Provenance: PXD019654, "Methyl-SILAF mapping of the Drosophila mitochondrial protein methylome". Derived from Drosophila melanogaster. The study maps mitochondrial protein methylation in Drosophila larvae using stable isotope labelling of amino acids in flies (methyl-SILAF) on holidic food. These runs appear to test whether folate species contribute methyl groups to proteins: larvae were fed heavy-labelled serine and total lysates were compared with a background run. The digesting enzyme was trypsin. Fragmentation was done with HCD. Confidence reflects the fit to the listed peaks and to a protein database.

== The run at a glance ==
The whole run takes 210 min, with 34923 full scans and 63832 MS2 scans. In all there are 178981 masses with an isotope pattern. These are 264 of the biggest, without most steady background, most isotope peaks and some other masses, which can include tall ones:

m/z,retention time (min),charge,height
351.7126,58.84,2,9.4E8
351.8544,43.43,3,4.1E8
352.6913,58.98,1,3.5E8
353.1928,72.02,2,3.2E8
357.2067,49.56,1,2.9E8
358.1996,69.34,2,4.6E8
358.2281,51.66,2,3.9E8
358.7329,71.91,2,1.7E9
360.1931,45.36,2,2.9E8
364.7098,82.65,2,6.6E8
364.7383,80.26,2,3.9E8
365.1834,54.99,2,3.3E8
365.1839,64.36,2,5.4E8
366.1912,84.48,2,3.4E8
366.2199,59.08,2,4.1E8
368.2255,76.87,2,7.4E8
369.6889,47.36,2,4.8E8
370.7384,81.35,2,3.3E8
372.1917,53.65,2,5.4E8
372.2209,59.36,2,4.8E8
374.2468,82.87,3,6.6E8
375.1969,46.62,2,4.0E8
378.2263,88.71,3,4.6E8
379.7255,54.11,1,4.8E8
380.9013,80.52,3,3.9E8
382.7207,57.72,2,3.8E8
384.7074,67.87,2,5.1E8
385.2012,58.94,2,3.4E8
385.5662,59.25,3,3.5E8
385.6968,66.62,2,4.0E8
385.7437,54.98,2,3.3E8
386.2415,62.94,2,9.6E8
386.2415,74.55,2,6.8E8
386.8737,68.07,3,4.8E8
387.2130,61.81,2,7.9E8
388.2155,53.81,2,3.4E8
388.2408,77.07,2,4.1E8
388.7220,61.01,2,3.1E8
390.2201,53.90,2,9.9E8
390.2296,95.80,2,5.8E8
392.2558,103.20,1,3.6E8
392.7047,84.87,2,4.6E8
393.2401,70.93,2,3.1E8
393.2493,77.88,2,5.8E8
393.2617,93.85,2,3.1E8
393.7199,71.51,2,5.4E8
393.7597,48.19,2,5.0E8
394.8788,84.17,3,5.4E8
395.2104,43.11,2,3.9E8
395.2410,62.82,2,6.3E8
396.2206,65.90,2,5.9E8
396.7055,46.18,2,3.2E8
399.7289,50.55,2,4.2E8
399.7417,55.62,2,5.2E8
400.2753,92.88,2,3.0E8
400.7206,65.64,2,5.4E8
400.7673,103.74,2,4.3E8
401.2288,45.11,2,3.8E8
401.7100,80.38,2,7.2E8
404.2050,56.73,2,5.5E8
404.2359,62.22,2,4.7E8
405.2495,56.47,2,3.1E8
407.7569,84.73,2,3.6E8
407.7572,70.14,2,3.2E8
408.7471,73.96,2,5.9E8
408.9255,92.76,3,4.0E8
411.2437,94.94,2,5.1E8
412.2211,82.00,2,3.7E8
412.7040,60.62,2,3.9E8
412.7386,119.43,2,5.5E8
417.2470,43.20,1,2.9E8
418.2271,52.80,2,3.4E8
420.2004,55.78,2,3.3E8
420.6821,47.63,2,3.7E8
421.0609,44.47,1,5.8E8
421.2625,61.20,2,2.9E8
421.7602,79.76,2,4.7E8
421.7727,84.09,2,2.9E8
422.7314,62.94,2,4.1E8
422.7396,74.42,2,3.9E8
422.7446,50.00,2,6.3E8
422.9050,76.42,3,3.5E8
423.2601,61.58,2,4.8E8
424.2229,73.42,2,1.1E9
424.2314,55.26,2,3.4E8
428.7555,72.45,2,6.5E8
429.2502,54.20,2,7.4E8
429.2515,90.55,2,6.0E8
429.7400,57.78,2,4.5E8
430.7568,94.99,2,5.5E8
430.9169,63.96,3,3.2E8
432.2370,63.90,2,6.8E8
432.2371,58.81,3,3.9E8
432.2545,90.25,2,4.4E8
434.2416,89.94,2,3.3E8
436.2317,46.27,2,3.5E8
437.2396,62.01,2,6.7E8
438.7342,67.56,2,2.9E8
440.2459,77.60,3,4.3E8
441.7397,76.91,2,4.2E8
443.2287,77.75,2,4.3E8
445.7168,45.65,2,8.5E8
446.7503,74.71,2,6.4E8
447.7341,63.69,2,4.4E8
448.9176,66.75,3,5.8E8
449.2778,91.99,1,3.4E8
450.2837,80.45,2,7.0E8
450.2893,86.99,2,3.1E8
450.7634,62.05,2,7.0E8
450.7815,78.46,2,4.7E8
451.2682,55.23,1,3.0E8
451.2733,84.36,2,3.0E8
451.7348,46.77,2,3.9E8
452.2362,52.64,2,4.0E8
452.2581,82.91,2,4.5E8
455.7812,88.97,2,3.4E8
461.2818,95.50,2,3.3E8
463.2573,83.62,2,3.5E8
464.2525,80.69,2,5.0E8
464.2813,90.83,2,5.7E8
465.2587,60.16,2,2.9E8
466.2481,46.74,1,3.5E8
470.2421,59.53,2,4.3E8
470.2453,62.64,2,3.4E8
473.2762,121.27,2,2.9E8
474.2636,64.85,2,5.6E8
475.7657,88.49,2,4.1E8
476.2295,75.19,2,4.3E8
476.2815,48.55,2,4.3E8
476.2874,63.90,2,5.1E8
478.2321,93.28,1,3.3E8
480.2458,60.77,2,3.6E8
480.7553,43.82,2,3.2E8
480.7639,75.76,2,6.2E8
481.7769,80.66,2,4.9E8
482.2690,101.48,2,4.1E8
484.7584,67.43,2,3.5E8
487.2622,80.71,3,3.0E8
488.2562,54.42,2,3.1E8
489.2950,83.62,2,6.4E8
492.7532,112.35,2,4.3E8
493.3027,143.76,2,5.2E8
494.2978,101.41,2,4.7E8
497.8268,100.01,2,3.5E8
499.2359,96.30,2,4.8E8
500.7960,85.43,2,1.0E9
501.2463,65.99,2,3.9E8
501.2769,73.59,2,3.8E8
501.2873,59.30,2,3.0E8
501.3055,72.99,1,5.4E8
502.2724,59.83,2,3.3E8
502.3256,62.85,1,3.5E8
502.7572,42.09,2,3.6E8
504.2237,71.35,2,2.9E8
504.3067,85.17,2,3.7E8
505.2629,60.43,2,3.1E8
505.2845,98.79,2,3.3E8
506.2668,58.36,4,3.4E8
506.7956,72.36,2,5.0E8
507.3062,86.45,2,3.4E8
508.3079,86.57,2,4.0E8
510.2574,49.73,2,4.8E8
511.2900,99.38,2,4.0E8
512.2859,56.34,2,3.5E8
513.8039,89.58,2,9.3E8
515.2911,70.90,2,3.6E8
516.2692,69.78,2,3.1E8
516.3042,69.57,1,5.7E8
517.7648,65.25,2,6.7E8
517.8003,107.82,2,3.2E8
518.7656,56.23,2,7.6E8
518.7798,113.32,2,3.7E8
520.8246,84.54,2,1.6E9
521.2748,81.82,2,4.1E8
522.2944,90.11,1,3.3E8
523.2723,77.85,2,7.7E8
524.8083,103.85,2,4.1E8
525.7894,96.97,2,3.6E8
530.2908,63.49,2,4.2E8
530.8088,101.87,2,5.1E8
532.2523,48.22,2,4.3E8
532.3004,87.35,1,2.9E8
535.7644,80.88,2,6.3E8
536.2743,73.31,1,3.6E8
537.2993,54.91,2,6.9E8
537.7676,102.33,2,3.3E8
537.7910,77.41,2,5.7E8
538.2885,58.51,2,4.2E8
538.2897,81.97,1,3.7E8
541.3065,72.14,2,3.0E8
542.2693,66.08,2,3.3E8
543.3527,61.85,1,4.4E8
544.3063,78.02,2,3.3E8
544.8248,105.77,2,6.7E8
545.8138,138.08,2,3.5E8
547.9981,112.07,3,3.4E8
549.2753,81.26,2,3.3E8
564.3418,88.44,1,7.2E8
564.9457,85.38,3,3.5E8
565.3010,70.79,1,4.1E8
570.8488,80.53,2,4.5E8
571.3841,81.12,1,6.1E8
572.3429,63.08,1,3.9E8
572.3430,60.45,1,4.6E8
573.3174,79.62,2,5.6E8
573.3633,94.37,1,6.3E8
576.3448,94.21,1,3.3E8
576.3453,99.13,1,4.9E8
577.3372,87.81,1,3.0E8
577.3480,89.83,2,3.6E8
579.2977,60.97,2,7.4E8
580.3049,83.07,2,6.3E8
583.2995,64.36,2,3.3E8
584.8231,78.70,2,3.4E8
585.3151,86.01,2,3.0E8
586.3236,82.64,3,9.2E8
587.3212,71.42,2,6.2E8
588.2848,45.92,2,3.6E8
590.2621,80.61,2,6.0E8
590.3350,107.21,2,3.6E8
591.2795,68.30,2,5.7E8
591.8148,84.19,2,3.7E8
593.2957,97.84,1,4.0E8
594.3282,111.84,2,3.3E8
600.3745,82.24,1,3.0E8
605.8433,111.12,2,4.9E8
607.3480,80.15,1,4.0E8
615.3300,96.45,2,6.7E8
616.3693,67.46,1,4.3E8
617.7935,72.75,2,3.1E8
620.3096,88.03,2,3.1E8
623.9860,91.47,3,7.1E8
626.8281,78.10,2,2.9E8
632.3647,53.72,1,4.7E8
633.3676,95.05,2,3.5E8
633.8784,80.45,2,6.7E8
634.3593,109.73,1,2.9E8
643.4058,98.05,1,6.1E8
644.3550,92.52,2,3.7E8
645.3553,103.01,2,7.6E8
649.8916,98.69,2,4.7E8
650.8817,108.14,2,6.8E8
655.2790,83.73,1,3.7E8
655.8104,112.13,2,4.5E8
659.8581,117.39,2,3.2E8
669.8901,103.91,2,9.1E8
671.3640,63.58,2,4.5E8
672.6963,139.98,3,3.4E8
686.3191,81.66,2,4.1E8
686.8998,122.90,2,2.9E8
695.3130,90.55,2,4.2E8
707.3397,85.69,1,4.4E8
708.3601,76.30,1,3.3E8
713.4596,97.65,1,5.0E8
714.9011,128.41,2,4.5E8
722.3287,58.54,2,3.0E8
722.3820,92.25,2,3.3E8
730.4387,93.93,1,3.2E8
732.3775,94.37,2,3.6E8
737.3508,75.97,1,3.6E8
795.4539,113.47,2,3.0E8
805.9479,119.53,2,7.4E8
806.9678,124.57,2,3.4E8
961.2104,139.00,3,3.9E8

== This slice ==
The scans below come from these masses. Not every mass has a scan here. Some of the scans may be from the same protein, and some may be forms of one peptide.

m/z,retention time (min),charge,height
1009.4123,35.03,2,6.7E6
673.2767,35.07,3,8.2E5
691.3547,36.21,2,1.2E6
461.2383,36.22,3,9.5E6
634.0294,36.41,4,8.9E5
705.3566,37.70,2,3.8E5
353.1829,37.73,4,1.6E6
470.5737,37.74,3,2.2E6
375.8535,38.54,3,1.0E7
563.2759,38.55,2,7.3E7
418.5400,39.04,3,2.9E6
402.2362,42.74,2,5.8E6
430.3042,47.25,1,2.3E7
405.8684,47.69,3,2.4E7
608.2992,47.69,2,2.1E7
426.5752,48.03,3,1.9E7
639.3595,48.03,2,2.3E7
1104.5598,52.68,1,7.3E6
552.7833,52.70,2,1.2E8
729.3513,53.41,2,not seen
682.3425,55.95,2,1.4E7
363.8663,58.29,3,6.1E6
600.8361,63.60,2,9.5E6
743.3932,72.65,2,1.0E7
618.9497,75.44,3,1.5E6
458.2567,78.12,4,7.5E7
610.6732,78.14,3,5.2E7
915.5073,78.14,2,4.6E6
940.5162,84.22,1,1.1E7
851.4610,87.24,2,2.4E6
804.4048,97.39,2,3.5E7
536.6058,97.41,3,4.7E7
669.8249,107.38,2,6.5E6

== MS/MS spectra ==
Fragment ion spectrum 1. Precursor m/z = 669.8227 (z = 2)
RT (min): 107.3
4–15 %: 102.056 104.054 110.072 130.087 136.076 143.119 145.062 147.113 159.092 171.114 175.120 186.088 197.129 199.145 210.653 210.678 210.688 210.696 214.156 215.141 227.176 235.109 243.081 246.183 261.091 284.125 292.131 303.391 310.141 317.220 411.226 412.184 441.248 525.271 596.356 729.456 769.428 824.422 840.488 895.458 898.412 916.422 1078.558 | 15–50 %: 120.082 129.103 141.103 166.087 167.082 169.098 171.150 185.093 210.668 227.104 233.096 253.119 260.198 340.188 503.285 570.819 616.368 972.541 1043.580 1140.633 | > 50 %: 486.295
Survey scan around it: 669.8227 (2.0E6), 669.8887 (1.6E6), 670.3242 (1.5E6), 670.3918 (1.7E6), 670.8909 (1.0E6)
Peak assignments: a1 at 102.056 | imm(M) at 104.054 | imm(F) at 120.082 | y1 at 166.087 | a2 at 233.096 | y2-H2O at 235.109 | b2-H2O at 243.081 | y2 at 253.119 | b2 at 261.091 | y3-H2O at 292.131 | y3 at 310.141 | b8-H2O at 898.412 | b8 at 916.422 | y10 at 1078.558
Candidates:
1. EMANDNKLLGSF: very likely
Source protein: Heat shock 70 kDa protein cognate 5 (Hsc70-5, P29845)

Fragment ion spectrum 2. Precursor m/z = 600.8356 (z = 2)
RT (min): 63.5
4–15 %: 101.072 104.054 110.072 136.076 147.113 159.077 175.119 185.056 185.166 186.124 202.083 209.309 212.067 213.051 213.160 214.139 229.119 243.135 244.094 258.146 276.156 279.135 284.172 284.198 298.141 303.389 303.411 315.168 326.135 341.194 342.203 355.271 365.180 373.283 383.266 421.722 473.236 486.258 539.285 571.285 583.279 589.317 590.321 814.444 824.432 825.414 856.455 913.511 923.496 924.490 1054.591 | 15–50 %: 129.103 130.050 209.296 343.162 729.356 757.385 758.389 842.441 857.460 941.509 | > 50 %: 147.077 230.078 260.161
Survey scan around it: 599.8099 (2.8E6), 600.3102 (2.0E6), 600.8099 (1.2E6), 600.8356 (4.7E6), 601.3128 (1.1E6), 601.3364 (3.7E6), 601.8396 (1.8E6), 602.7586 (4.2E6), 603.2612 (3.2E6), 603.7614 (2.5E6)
Peak assignments: imm(Q) at 101.072 | y1-NH3 at 130.050 | y1 at 147.077 | b2 at 159.077 | IV-CO internal at 185.166 | GK internal at 186.124 | IV internal at 213.160 | y2-NH3 at 243.135 | KE internal at 258.146 | y2 at 260.161 | GKE internal at 315.168 | y3-NH3 at 342.203 | b7++ at 365.180 | b8++ at 421.722 | b5 at 473.236 | b6-H2O at 583.279 | b7 at 729.356 | a8 at 814.444 | b8-H2O at 824.432 | b8-NH3 at 825.414 | b8 at 842.441 | a9 at 913.511 | b9-H2O at 923.496 | b9-NH3 at 924.490 | b9 at 941.509 | b10 at 1054.591
Candidates:
1. GTGKEQQIVIQ: near certain
Source protein: Heat shock 70 kDa protein cognate 5 (Hsc70-5, P29845)

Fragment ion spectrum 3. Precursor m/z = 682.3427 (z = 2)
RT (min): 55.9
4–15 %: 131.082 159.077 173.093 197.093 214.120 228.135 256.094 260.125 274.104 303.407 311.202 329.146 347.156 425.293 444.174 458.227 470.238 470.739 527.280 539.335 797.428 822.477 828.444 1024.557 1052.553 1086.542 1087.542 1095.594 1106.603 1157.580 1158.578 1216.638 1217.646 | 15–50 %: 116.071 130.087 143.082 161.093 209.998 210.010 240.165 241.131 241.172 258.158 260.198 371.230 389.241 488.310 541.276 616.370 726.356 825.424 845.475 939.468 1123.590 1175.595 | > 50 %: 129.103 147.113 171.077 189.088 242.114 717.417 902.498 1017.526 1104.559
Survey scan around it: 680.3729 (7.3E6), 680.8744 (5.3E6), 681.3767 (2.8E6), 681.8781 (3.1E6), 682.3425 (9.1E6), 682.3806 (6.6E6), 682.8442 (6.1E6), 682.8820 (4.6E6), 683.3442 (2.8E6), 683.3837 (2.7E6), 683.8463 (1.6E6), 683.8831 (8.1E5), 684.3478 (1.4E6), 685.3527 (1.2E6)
Peak assignments: y1-H2O at 129.103 | y1-NH3 at 130.087 | AS-CO internal at 131.082 | y1 at 147.113 | AS internal at 159.077 | a2 at 161.093 | b2-H2O at 171.077 | TA internal at 173.093 | b2 at 189.088 | QV internal at 228.135 | b3-H2O at 242.114 | ASD-H2O internal at 256.094 | b3 at 260.125 | y2 at 260.198 | ASD internal at 274.104 | b4-H2O at 329.146 | b4 at 347.156 | y3-H2O at 371.230 | y3 at 389.241 | b5-H2O at 444.174 | TQVE internal at 458.227 | y4 at 488.310 | y5 at 616.370 | y6 at 717.417 | y7-NH3 at 828.444 | y7 at 845.475 | y8 at 902.498 | y9 at 1017.526 | y10-H2O at 1086.542 | y10-H2O M+1 at 1087.542 | y10 at 1104.559 | y11-H2O at 1157.580 | y11-NH3 at 1158.578 | y11 at 1175.595
Candidates:
1. STASDGQTQVEIK: near certain
Source protein: Heat shock 70 kDa protein cognate 5 (Hsc70-5, P29845)

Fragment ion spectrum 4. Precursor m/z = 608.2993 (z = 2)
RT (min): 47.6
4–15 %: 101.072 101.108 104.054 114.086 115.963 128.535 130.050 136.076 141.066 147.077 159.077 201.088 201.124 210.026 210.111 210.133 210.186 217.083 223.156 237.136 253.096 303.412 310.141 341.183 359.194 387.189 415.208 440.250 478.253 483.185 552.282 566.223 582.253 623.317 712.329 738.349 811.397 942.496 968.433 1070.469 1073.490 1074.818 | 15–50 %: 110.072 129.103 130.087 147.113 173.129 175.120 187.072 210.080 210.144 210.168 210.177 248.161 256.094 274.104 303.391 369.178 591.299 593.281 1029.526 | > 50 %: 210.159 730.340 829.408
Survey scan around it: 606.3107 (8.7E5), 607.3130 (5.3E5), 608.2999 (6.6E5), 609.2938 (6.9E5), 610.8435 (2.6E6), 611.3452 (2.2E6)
Peak assignments: imm(K) at 101.108 | imm(H) at 110.072 | y1-H2O at 129.103 | y1-NH3 at 130.087 | y1 at 147.113 | a2 at 159.077 | SI-CO internal at 173.129 | b2 at 187.072 | SI internal at 201.124 | ES internal at 217.083 | VH internal at 237.136 | y2 at 248.161 | HD internal at 253.096 | b3-H2O at 256.094 | b3 at 274.104 | y3-H2O at 359.194 | b4-H2O at 369.178 | b4 at 387.189 | y7++ at 415.208 | y4 at 478.253 | HDTE internal at 483.185 | y5 at 593.281 | b6 at 623.317 | y6-H2O at 712.329 | y6 at 730.340 | b7 at 738.349 | y7-H2O at 811.397 | y7 at 829.408 | y8 at 942.496 | b9 at 968.433 | y9 at 1029.526
Candidates:
1. GESIVHDTETK: near certain
Source protein: Heat shock 70 kDa protein cognate 5 (Hsc70-5, P29845)

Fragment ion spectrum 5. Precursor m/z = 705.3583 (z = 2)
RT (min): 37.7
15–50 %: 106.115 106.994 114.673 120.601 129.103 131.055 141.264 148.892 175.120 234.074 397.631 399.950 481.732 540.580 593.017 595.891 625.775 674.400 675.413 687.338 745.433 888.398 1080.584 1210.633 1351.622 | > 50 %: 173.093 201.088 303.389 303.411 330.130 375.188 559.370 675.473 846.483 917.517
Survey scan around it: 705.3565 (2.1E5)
Peak assignments: a2 at 173.093 | y1 at 175.120 | b2 at 201.088 | b3 at 330.130 | y4 at 559.370 | y5 at 674.400 | y6 at 745.433 | y7 at 846.483 | y8 at 917.517 | y9 at 1080.584
Candidates:
1. AEEYATADKQKR: near certain
Source protein: Heat shock 70 kDa protein cognate 5 (Hsc70-5, P29845)

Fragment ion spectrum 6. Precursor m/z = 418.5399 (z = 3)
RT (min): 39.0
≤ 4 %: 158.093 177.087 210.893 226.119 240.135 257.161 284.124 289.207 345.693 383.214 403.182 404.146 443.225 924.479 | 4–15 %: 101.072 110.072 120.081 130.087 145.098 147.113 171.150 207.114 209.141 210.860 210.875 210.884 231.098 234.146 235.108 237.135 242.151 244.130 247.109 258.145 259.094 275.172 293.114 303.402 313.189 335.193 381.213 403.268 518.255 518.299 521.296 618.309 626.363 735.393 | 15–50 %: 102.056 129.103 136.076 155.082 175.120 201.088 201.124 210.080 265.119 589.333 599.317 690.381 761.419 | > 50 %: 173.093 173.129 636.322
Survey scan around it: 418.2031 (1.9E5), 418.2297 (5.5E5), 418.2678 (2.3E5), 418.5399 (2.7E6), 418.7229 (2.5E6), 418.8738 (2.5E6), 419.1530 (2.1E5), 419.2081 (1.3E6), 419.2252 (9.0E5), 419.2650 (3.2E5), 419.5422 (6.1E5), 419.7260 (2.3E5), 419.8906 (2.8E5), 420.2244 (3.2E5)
Compared with scan 5, this peptide measures about 156.10 Da lighter. The peaks in common include scan 5's b2. Shifted by that mass: that scan's y4 to 403.268 (y3 here), y5 to 518.299 (y4 here), y6 to 589.333 (y5 here), y7 to 690.381 (y6 here), y8 to 761.419 (y7 here).
Peak assignments: imm(Q) at 101.072 | imm(E) at 102.056 | y1-H2O at 129.103 | y1-NH3 at 130.087 | imm(Y) at 136.076 | y1 at 147.113 | a2 at 173.093 | b2 at 201.088 | ATA-H2O internal at 226.119 | ATA internal at 244.130 | y2-H2O at 257.161 | y2-NH3 at 258.145 | y2 at 275.172 | y6++ at 345.693 | y7++ at 381.213 | y3 at 403.268 | ADKQ internal at 443.225 | y4 at 518.299 | y5 at 589.333 | y6 at 690.381 | y7 at 761.419 | y8 at 924.479
Candidates:
1. AEEYATADKQK: near certain
Source protein: Heat shock 70 kDa protein cognate 5 (Hsc70-5, P29845)

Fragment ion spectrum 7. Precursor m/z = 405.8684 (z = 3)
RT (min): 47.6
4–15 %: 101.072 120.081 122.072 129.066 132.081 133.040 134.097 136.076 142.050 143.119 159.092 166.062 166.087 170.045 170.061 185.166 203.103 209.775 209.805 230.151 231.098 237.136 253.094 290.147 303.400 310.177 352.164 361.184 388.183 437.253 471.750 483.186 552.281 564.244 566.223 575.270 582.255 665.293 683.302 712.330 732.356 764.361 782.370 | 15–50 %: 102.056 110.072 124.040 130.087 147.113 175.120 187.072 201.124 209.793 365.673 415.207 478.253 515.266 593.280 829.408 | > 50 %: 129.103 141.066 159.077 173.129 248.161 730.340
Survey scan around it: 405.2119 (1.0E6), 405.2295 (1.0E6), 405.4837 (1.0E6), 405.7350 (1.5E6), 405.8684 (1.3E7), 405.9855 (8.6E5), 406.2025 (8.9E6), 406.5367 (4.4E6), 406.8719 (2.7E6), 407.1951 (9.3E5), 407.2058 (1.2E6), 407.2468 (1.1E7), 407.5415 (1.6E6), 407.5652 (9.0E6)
The same neutral mass as scan 4, at another charge and at about the same time. Shared peaks include scan 4's b2, y1, y2, y4, y5, y6, y7 and y7++.
Peak assignments: imm(E) at 102.056 | imm(H) at 110.072 | y1-H2O at 129.103 | y1-NH3 at 130.087 | y1 at 147.113 | a2 at 159.077 | SI-CO internal at 173.129 | b2 at 187.072 | SI internal at 201.124 | TE-CO internal at 203.103 | y2-H2O at 230.151 | TE internal at 231.098 | VH internal at 237.136 | y2 at 248.161 | HD internal at 253.094 | VHD internal at 352.164 | y6++ at 365.673 | y7++ at 415.207 | SIVH internal at 437.253 | y8++ at 471.750 | y4 at 478.253 | HDTE internal at 483.186 | y9++ at 515.266 | y5-H2O at 575.270 | y5 at 593.280 | y6-H2O at 712.330 | y6 at 730.340 | y7 at 829.408
Candidates:
1. GESIVHDTETK: near certain
Source protein: Heat shock 70 kDa protein cognate 5 (Hsc70-5, P29845)

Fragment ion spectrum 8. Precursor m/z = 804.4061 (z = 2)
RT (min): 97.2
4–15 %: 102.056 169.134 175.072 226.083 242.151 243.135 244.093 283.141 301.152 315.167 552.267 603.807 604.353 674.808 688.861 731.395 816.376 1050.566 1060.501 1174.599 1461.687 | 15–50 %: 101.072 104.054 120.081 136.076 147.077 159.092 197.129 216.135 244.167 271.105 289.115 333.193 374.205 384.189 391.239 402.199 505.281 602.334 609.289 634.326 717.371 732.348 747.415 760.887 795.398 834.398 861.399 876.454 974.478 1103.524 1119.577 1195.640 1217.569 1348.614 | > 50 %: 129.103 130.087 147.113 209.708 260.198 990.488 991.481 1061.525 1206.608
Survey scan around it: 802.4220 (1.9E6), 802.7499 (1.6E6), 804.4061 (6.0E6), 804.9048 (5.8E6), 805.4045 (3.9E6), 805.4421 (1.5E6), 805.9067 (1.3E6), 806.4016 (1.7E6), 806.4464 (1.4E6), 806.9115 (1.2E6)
Peak assignments: imm(E) at 102.056 | imm(M) at 104.054 | y1-H2O at 129.103 | y1-NH3 at 130.087 | a2 at 147.077 | y1 at 147.113 | b2 at 175.072 | SK internal at 216.135 | EN-H2O internal at 226.083 | EI internal at 243.135 | EN internal at 244.093 | y2 at 260.198 | b4-H2O at 271.105 | b4 at 289.115 | SGGL internal at 315.167 | a5 at 374.205 | b5-H2O at 384.189 | y3 at 391.239 | b5 at 402.199 | y4 at 505.281 | b11++ at 552.267 | y10++ at 603.807 | b12++ at 609.289 | y5 at 634.326 | b13++ at 674.808 | y12++ at 688.861 | y13++ at 717.371 | b8 at 732.348 | y6 at 747.415 | y14++ at 760.887 | precursor-H2O++ at 795.398 | b9 at 861.399 | y7 at 876.454 | b10 at 974.478 | y8 at 991.481 | b11 at 1103.524 | y9 at 1119.577 | y10 at 1206.608 | b12 at 1217.569 | b13 at 1348.614 | b14 at 1461.687
Candidates:
1. SSGGLSKDEIENMIK: near certain
Source protein: Heat shock 70 kDa protein cognate 5 (Hsc70-5, P29845)

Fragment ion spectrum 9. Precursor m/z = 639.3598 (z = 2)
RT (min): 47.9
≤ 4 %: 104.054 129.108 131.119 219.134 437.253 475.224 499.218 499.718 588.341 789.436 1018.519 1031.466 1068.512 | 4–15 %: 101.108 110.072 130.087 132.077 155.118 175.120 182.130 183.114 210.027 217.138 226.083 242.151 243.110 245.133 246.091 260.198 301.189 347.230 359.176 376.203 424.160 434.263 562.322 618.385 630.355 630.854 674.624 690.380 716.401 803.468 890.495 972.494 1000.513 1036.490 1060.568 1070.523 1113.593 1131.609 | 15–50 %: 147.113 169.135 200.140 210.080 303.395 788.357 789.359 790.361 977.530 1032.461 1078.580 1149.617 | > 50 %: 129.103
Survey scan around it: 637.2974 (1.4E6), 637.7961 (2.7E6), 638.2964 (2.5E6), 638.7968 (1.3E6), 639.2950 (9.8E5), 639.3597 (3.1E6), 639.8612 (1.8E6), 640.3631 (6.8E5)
Peak assignments: a1 at 101.108 | y1-H2O at 129.103 | y1-NH3 at 130.087 | y1 at 147.113 | b2-H2O at 182.130 | b2-NH3 at 183.114 | b2 at 200.140 | LQ internal at 242.151 | y2 at 260.198 | b3 at 301.189 | y3 at 347.230 | y4 at 434.263 | y5 at 562.322 | b6 at 588.341 | precursor-H2O++ at 630.355 | y6 at 690.380 | b7 at 716.401 | y7 at 803.468 | y8 at 890.495 | y9 at 977.530 | b10-H2O at 1000.513 | b10 at 1018.519 | y10-H2O at 1060.568 | y10 at 1078.580 | b11-H2O at 1113.593 | b11 at 1131.609 | y11 at 1149.617
Candidates:
1. KATSSLQQSSLK: near certain
Source protein: Heat shock 70 kDa protein cognate 5 (Hsc70-5, P29845)

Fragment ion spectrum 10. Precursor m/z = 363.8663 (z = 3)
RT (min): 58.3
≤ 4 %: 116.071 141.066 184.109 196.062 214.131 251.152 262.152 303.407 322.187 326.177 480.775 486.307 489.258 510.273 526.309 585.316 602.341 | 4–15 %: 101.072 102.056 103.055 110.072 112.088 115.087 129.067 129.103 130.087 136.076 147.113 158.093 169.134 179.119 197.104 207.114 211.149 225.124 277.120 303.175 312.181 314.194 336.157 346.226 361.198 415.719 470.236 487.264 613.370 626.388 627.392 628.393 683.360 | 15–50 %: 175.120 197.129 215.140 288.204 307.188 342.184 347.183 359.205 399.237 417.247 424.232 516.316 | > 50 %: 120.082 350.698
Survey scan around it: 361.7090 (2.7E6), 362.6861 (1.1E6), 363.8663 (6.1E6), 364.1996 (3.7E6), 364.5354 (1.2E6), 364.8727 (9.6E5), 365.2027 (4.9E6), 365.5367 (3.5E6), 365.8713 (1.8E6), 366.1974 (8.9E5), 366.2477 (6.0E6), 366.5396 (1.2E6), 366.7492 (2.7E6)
Peak assignments: imm(Q) at 101.072 | a1 at 102.056 | imm(R-NH3) at 112.088 | imm(F) at 120.082 | y1-NH3 at 158.093 | y1 at 175.120 | GR internal at 214.131 | a2 at 215.140 | b2-H2O at 225.124 | y2 at 262.152 | y5++ at 322.187 | y6-NH3++ at 342.184 | y6++ at 350.698 | y3 at 359.205 | FGR internal at 361.198 | y7-NH3++ at 415.719 | y7++ at 424.232 | y4-NH3 at 470.236 | y8++ at 480.775 | y4 at 487.264 | FGRQ internal at 489.258 | b5-H2O at 585.316 | y6-NH3 at 683.360
Candidates:
1. ELFGRQPSR: near certain
Source protein: Heat shock 70 kDa protein cognate 5 (Hsc70-5, P29845)

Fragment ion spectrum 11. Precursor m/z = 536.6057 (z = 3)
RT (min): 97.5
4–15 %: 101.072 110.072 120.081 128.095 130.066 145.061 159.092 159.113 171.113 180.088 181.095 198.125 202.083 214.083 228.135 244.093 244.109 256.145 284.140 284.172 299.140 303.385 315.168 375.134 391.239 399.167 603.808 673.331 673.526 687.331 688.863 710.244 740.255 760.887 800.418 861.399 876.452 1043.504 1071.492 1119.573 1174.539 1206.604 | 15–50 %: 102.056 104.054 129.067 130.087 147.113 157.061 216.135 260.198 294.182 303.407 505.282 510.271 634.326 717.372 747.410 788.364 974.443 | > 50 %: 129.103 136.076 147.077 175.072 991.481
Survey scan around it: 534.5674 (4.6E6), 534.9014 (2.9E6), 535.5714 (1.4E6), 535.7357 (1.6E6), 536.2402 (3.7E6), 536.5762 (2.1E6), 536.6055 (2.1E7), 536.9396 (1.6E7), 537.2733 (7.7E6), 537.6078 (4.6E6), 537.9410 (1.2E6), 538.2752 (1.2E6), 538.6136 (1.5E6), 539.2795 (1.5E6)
Same neutral mass as scan 8, in a different charge state and at about the same time. The peaks in common include that scan's y7, y8, y9, y10, y10++, y12++, y13++ and y14++.
Peak assignments: imm(E) at 102.056 | imm(M) at 104.054 | y1-H2O at 129.103 | y1-NH3 at 130.087 | SG internal at 145.061 | a2 at 147.077 | y1 at 147.113 | b2-H2O at 157.061 | GL internal at 171.113 | b2 at 175.072 | SK-H2O internal at 198.125 | SGG internal at 202.083 | b3-H2O at 214.083 | SK internal at 216.135 | GGL internal at 228.135 | EN internal at 244.093 | y2 at 260.198 | SGGL internal at 315.168 | ENM internal at 375.134 | y3 at 391.239 | y4 at 505.282 | y10++ at 603.808 | y5 at 634.326 | y12++ at 688.863 | y13++ at 717.372 | y6 at 747.410 | y14++ at 760.887 | b9 at 861.399 | y7 at 876.452 | y8 at 991.481 | y9 at 1119.573 | y10 at 1206.604
Candidates:
1. SSGGLSKDEIENMIK: near certain
Source protein: Heat shock 70 kDa protein cognate 5 (Hsc70-5, P29845)

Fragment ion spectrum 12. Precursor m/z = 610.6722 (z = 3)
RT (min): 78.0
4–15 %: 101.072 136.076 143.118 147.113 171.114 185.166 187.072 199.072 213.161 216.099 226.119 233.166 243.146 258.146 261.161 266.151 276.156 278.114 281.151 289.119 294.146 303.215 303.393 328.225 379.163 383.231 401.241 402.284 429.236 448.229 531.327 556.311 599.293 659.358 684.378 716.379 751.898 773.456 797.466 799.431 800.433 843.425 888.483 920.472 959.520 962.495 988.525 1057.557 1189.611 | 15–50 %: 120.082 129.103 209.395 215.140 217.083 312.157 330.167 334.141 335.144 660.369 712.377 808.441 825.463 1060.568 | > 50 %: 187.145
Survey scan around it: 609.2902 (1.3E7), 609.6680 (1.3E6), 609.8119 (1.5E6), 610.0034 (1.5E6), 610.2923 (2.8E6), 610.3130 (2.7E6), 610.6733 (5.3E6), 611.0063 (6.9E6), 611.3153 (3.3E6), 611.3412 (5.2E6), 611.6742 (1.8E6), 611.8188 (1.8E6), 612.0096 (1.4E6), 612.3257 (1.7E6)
Peak assignments: y1-H2O at 129.103 | y1 at 147.113 | a2 at 187.145 | b2 at 215.140 | y2 at 303.215 | b3 at 328.225 | y3 at 402.284 | y4 at 531.327 | y11++ at 659.358 | y5 at 660.369 | y12++ at 716.379 | y13++ at 751.898 | y6 at 773.456 | y14-H2O++ at 799.431 | y14++ at 808.441 | y7 at 888.483 | y8 at 959.520 | b10 at 1057.557 | y9 at 1060.568 | y10 at 1189.611
Candidates:
1. TLLANKETADLEEVRK: near certain
Source protein: Heat shock 70 kDa protein cognate 5 (Hsc70-5, P29845)

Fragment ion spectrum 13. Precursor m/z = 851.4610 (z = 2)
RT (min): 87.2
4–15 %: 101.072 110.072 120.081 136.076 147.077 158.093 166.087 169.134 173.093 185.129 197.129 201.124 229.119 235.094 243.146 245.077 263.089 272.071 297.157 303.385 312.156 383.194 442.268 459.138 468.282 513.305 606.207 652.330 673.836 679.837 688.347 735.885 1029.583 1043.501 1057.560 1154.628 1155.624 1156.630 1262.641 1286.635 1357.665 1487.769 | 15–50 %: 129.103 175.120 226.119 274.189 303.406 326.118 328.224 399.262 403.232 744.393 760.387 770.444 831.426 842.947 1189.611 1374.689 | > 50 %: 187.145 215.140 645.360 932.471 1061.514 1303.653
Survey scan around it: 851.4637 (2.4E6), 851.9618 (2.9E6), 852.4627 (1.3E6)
Compared with scan 12, the neutral mass is about 128.09 Da lighter. Shared peaks include scan 12's b2, b3 and b10. Shifted by that mass: scan 12's y3 to 274.189 (y2 here), y4 to 403.232 (y3 here), y6 to 645.360 (y5 here), y7 to 760.387 (y6 here), y8 to 831.426 (y7 here).
Peak assignments: y1-NH3 at 158.093 | TA internal at 173.093 | y1 at 175.120 | LA internal at 185.129 | a2 at 187.145 | b2-H2O at 197.129 | DL-CO internal at 201.124 | b2 at 215.140 | DL internal at 229.119 | NK internal at 243.146 | y2 at 274.189 | b3 at 328.224 | b4 at 399.262 | y3 at 403.232 | b5 at 513.305 | y5 at 645.360 | y11++ at 652.330 | y13-NH3++ at 735.885 | y13++ at 744.393 | y6 at 760.387 | b7 at 770.444 | y7 at 831.426 | precursor-NH3++ at 842.947 | y8 at 932.471 | y9-H2O at 1043.501 | b10 at 1057.560 | y9 at 1061.514 | y10 at 1189.611 | y11-NH3 at 1286.635 | y11 at 1303.653 | y12-NH3 at 1357.665 | y12 at 1374.689 | y13 at 1487.769
Candidates:
1. TLLANKETADLEEVR: near certain
Source protein: Heat shock 70 kDa protein cognate 5 (Hsc70-5, P29845)

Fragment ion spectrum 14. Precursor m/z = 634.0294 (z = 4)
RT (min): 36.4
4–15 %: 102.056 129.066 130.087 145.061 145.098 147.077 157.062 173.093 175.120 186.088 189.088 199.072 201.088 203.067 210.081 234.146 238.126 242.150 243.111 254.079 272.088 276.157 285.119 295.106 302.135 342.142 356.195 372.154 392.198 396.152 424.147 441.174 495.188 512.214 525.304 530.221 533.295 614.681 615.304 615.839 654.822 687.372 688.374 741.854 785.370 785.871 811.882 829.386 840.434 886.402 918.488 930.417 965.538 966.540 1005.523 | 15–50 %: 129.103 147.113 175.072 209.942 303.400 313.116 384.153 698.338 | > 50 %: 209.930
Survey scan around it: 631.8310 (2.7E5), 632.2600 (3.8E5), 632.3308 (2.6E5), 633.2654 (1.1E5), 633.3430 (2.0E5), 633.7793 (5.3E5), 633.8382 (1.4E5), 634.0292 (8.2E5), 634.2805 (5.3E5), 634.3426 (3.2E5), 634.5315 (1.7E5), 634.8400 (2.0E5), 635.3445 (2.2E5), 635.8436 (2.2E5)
Peak assignments: a1 at 102.056 | y1-H2O at 129.103 | y1-NH3 at 130.087 | y1 at 147.113 | GAG internal at 186.088 | a2 at 189.088 | b2-H2O at 199.072 | NAG internal at 243.111 | y2 at 276.157 | b3-H2O at 313.116 | b4-H2O at 384.153 | b5-H2O at 441.174 | b6-H2O at 512.214 | b6 at 530.221 | y4 at 533.295 | y12++ at 654.822 | y13++ at 698.338 | y14++ at 741.854 | y15++ at 785.370 | y15++ M+1 at 785.871 | y17++ at 886.402 | y8 at 918.488 | y9 at 1005.523
Candidates:
1. ESNAGAGSSDSSSSSDTSGEAKKEEK selected as M+1: very likely
Source protein: Heat shock 70 kDa protein cognate 5 (Hsc70-5, P29845)

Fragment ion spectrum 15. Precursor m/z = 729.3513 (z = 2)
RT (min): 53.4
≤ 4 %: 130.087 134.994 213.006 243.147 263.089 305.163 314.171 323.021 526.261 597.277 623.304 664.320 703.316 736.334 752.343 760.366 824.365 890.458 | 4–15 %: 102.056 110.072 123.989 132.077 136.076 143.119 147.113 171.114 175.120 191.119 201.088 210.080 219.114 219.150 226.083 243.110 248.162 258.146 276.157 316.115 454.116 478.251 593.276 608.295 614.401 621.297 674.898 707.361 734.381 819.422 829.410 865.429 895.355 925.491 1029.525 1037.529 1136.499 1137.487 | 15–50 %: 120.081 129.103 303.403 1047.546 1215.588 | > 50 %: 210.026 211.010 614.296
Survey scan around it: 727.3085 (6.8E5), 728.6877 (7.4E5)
Relative to scan 4, this peptide measures about 242.10 Da heavier. Shared peaks include that scan's y1, y2, y4, y5, y7 and y9. Moved by the same mass: that scan's b6 to 865.429 (b8 here).
Peak assignments: imm(E) at 102.056 | imm(H) at 110.072 | y1-H2O at 129.103 | y1-NH3 at 130.087 | y1 at 147.113 | b2-NH3 at 226.083 | b2 at 243.110 | y2 at 248.162 | y4 at 478.251 | y5 at 593.276 | y11++ at 608.295 | y7 at 829.410 | b8 at 865.429 | y9 at 1029.525 | y11 at 1215.588
Candidates:
1. NQGESIVHDTETK: near certain
Source protein: Heat shock 70 kDa protein cognate 5 (Hsc70-5, P29845)

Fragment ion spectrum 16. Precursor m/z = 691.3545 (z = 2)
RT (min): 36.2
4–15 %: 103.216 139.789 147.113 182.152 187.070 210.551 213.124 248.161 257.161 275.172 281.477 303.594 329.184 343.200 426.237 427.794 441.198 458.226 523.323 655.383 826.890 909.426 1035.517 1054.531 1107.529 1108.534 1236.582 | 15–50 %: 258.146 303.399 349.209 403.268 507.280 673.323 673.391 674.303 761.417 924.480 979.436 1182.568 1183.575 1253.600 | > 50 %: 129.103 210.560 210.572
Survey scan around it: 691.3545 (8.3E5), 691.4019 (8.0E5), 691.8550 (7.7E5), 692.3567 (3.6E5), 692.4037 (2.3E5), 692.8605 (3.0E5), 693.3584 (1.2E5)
Relative to scan 6, the neutral mass is about 128.10 Da heavier. The peaks in common include that scan's y1, y2, y3, y7 and y8. Shifted by that mass: scan 6's b2 to 329.184 (b3 here).
Peak assignments: y1-H2O at 129.103 | y1 at 147.113 | y2-H2O at 257.161 | y2-NH3 at 258.146 | y2 at 275.172 | b3 at 329.184 | y3 at 403.268 | b4-NH3 at 441.198 | b4 at 458.226 | y7 at 761.417 | y8 at 924.480 | b9 at 979.436 | y9-H2O at 1035.517 | b10 at 1107.529 | b10 M+1 at 1108.534 | y10 at 1182.568 | y10 M+1 at 1183.575 | y11-NH3 at 1236.582 | y11 at 1253.600
Candidates:
1. KAEEYATADKQK: near certain
Source protein: Heat shock 70 kDa protein cognate 5 (Hsc70-5, P29845)

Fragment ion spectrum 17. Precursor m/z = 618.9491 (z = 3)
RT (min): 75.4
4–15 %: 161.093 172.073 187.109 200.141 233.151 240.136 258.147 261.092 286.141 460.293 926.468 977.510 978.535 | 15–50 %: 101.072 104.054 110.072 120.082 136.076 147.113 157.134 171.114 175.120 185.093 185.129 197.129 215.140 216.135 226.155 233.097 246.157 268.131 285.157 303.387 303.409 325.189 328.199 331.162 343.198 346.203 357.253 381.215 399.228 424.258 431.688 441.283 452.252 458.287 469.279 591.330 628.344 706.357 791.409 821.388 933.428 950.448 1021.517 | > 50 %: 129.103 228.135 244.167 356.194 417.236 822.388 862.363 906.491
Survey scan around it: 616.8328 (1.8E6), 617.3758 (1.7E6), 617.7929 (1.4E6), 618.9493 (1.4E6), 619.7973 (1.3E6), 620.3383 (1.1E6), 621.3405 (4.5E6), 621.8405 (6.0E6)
Peak assignments: imm(Q) at 101.072 | imm(M) at 104.054 | imm(F) at 120.082 | y1-H2O at 129.103 | y1 at 147.113 | a2 at 233.097 | y2-H2O at 258.147 | b2 at 261.092 | y7++ at 431.688 | y7 at 862.363
Candidates:
1. MEEFKSQLPAEEC[Carbamidomethyl]EK: toss-up
Source protein: Heat shock 70 kDa protein cognate 5 (Hsc70-5, P29845), if the peptide is right

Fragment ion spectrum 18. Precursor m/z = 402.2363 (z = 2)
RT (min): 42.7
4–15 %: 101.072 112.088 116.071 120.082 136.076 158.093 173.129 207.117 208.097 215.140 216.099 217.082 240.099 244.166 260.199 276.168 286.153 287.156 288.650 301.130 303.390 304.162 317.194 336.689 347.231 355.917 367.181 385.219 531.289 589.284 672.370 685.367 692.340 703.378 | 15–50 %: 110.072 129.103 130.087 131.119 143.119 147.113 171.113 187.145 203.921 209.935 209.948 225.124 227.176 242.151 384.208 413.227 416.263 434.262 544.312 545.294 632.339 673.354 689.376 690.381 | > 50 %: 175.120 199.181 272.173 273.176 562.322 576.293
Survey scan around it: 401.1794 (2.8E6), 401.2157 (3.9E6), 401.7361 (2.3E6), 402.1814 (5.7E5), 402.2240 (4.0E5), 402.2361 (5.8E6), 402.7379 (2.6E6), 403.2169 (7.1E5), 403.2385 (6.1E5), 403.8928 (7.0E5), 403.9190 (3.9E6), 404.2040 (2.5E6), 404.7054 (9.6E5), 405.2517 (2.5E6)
Against scan 9, the neutral mass is about 474.25 Da lighter. Recurring here: scan 9's y1, y2, y3, y4, y5 and y6. Moved by the same mass: that scan's b7 to 242.151 (b2 here).
Peak assignments: imm(Q) at 101.072 | y1-H2O at 129.103 | y1-NH3 at 130.087 | y1 at 147.113 | b2-NH3 at 225.124 | b2 at 242.151 | y2 at 260.199 | y6-H2O++ at 336.689 | y3 at 347.231 | y4 at 434.262 | y5-H2O at 544.312 | y5-NH3 at 545.294 | y5 at 562.322 | y6-H2O at 672.370 | y6-NH3 at 673.354 | y6 at 690.381
Candidates:
1. LQQSSLK: near certain
Source protein: Heat shock 70 kDa protein cognate 5 (Hsc70-5, P29845)

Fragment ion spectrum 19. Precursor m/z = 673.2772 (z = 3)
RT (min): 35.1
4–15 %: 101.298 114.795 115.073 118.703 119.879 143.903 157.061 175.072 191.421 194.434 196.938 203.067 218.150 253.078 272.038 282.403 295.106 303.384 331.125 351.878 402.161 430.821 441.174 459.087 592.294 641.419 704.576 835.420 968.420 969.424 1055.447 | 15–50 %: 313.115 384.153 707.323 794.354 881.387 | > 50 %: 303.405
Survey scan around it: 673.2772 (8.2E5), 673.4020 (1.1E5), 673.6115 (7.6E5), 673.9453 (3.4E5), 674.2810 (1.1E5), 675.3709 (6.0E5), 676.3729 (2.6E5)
Peak assignments: SS-H2O internal at 157.061 | SS internal at 175.072 | SD internal at 203.067 | y2 at 218.150 | b3-H2O at 313.115 | b3 at 331.125 | b4-H2O at 384.153 | b4 at 402.161 | b5-H2O at 441.174 | y6 at 592.294 | y7 at 707.323 | y8 at 794.354 | y9 at 881.387 | y10 at 968.420 | y10 M+1 at 969.424 | y11 at 1055.447
Candidates:
1. ESNAGAGSSDSSSSSDTSGEAK: very likely
Source protein: Heat shock 70 kDa protein cognate 5 (Hsc70-5, P29845)

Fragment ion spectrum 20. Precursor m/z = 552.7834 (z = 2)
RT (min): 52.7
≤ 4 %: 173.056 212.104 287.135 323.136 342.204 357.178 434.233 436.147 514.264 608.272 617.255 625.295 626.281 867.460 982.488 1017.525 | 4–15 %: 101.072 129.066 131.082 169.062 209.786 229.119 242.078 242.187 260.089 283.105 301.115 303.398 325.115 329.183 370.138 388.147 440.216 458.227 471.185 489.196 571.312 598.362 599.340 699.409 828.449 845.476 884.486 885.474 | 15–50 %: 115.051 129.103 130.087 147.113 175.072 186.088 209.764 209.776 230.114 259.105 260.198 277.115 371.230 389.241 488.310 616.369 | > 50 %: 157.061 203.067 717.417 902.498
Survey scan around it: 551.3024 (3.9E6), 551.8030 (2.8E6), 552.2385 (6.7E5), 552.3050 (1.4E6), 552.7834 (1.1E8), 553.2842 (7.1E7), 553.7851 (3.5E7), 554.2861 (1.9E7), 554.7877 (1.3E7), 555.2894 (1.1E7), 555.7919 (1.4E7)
Compared with scan 3, this peptide measures about 259.12 Da lighter. Shared peaks include scan 3's y2, y3, y4, y5, y6, y7, y8 and y9.
Peak assignments: imm(Q) at 101.072 | y1-H2O at 129.103 | y1-NH3 at 130.087 | y1 at 147.113 | DG internal at 173.056 | a2 at 175.072 | GQ internal at 186.088 | b2 at 203.067 | QT-H2O internal at 212.104 | VE internal at 229.119 | QT internal at 230.114 | b3-H2O at 242.078 | y2-H2O at 242.187 | b3 at 260.089 | y2 at 260.198 | GQT internal at 287.135 | DGQ internal at 301.115 | TQV internal at 329.183 | VEI internal at 342.204 | QVE internal at 357.178 | b4-H2O at 370.138 | y3-H2O at 371.230 | b4 at 388.147 | y3 at 389.241 | TQVE internal at 458.227 | b5-H2O at 471.185 | y4 at 488.310 | b5 at 489.196 | y5-H2O at 598.362 | y5-NH3 at 599.340 | y5 at 616.369 | b6 at 617.255 | y6-H2O at 699.409 | y6 at 717.417 | y7-NH3 at 828.449 | y7 at 845.476 | y8-H2O at 884.486 | y8-NH3 at 885.474 | y8 at 902.498 | y9 at 1017.525
Candidates:
1. SDGQTQVEIK: near certain
Source protein: Heat shock 70 kDa protein cognate 5 (Hsc70-5, P29845)

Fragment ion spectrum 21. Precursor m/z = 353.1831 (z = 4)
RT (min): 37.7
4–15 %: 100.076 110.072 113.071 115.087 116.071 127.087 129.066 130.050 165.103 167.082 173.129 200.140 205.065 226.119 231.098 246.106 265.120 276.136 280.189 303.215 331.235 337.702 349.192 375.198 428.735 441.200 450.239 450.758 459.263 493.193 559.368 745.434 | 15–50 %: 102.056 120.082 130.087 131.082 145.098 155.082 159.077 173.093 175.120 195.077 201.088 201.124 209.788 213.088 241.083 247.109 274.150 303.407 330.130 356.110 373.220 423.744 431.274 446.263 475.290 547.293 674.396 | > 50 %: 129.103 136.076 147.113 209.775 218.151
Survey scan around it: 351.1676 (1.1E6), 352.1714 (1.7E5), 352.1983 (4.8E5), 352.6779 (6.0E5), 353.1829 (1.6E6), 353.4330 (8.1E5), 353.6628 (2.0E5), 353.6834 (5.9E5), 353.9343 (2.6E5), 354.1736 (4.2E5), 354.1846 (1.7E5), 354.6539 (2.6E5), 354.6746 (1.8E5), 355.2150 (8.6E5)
Same neutral mass as scan 5, at another charge and at about the same time. Shared peaks include scan 5's b2, b3, y1, y4, y5 and y6.
Peak assignments: imm(E) at 102.056 | imm(Y) at 136.076 | a2 at 173.093 | y1 at 175.120 | b2 at 201.088 | y4++ at 280.189 | y2 at 303.215 | b3 at 330.130 | y5++ at 337.702 | y6++ at 373.220 | y7++ at 423.744 | y3 at 431.274 | y8++ at 459.263 | b4 at 493.193 | y4 at 559.368 | y5 at 674.396 | y6 at 745.434
Candidates:
1. AEEYATADKQKR: near certain
Source protein: Heat shock 70 kDa protein cognate 5 (Hsc70-5, P29845)

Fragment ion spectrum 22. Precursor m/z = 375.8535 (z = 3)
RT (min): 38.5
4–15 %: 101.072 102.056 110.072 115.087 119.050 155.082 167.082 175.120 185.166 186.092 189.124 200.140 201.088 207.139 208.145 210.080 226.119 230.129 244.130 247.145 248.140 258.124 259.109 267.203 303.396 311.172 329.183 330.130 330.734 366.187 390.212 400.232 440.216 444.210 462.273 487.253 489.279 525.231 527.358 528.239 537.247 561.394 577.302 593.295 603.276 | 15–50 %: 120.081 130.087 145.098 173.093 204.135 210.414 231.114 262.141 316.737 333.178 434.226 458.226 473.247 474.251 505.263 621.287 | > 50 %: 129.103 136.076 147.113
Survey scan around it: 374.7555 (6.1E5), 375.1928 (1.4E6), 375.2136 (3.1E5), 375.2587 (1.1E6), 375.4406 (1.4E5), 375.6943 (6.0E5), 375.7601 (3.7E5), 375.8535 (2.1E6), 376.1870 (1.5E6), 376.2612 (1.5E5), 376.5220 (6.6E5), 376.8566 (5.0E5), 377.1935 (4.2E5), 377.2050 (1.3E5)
Relative to scan 16, this peptide measures about 256.16 Da lighter. The peaks in common include scan 16's b3, b4 and y1. Moved by the same mass: scan 16's y7 to 505.263 (y5 here).
Peak assignments: imm(E) at 102.056 | y1-H2O at 129.103 | y1-NH3 at 130.087 | imm(Y) at 136.076 | y1 at 147.113 | b2 at 200.140 | y2-H2O at 244.130 | y2 at 262.141 | b3-H2O at 311.172 | b3 at 329.183 | AEE internal at 330.130 | y3 at 333.178 | y4 at 434.226 | b4-H2O at 440.216 | b4 at 458.226 | y5-H2O at 487.253 | y5 at 505.263 | a5 at 593.295 | b5-H2O at 603.276 | b5 at 621.287
Candidates:
1. KAEEYATADK: near certain
Source protein: Heat shock 70 kDa protein cognate 5 (Hsc70-5, P29845)

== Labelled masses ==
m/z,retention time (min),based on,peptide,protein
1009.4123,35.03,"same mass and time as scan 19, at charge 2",ESNAGAGSSDSSSSSDTSGEAK,Hsc70-5
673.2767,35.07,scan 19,ESNAGAGSSDSSSSSDTSGEAK,Hsc70-5
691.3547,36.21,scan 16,KAEEYATADKQK,Hsc70-5
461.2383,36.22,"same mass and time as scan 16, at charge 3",KAEEYATADKQK,Hsc70-5
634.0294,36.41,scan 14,ESNAGAGSSDSSSSSDTSGEAKKEEK selected as M+1,Hsc70-5
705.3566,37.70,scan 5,AEEYATADKQKR,Hsc70-5
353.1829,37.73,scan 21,AEEYATADKQKR,Hsc70-5
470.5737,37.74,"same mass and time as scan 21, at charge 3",AEEYATADKQKR,Hsc70-5
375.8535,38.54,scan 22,KAEEYATADK,Hsc70-5
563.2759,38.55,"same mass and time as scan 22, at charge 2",KAEEYATADK,Hsc70-5
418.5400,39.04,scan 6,AEEYATADKQK,Hsc70-5
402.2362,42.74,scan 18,LQQSSLK,Hsc70-5
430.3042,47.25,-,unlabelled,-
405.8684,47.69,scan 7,GESIVHDTETK,Hsc70-5
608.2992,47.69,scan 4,GESIVHDTETK,Hsc70-5
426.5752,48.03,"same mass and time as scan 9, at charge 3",KATSSLQQSSLK,Hsc70-5
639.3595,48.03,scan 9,KATSSLQQSSLK,Hsc70-5
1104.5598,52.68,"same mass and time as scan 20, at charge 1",SDGQTQVEIK,Hsc70-5
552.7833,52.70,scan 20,SDGQTQVEIK,Hsc70-5
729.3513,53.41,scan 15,NQGESIVHDTETK,Hsc70-5
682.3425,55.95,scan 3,STASDGQTQVEIK,Hsc70-5
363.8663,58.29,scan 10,ELFGRQPSR,Hsc70-5
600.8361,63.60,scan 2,GTGKEQQIVIQ,Hsc70-5
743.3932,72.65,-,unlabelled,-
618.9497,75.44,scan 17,MEEFKSQLPAEEC[Carbamidomethyl]EK (uncertain),"Hsc70-5, if the peptide is right"
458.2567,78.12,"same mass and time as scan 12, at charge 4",TLLANKETADLEEVRK,Hsc70-5
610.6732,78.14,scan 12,TLLANKETADLEEVRK,Hsc70-5
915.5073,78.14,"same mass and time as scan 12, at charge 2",TLLANKETADLEEVRK,Hsc70-5
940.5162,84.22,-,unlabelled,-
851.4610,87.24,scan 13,TLLANKETADLEEVR,Hsc70-5
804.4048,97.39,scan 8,SSGGLSKDEIENMIK,Hsc70-5
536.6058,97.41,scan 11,SSGGLSKDEIENMIK,Hsc70-5
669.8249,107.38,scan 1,EMANDNKLLGSF,Hsc70-5

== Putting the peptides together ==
- Scans 1, 2, 3, 4, 5, 6, 7, 8, 9, 10, 11, 12, 13, 14, 15, 16, 18, 19, 20, 21 and 22: 18 peptides of Heat shock 70 kDa protein cognate 5 (Hsc70-5, P29845). These scans cover residues 401-409, 473-485, 492-503, 538-576, 583-595, 620-646 and 660-685 of its 686 residues. Scan 17 may belong here too.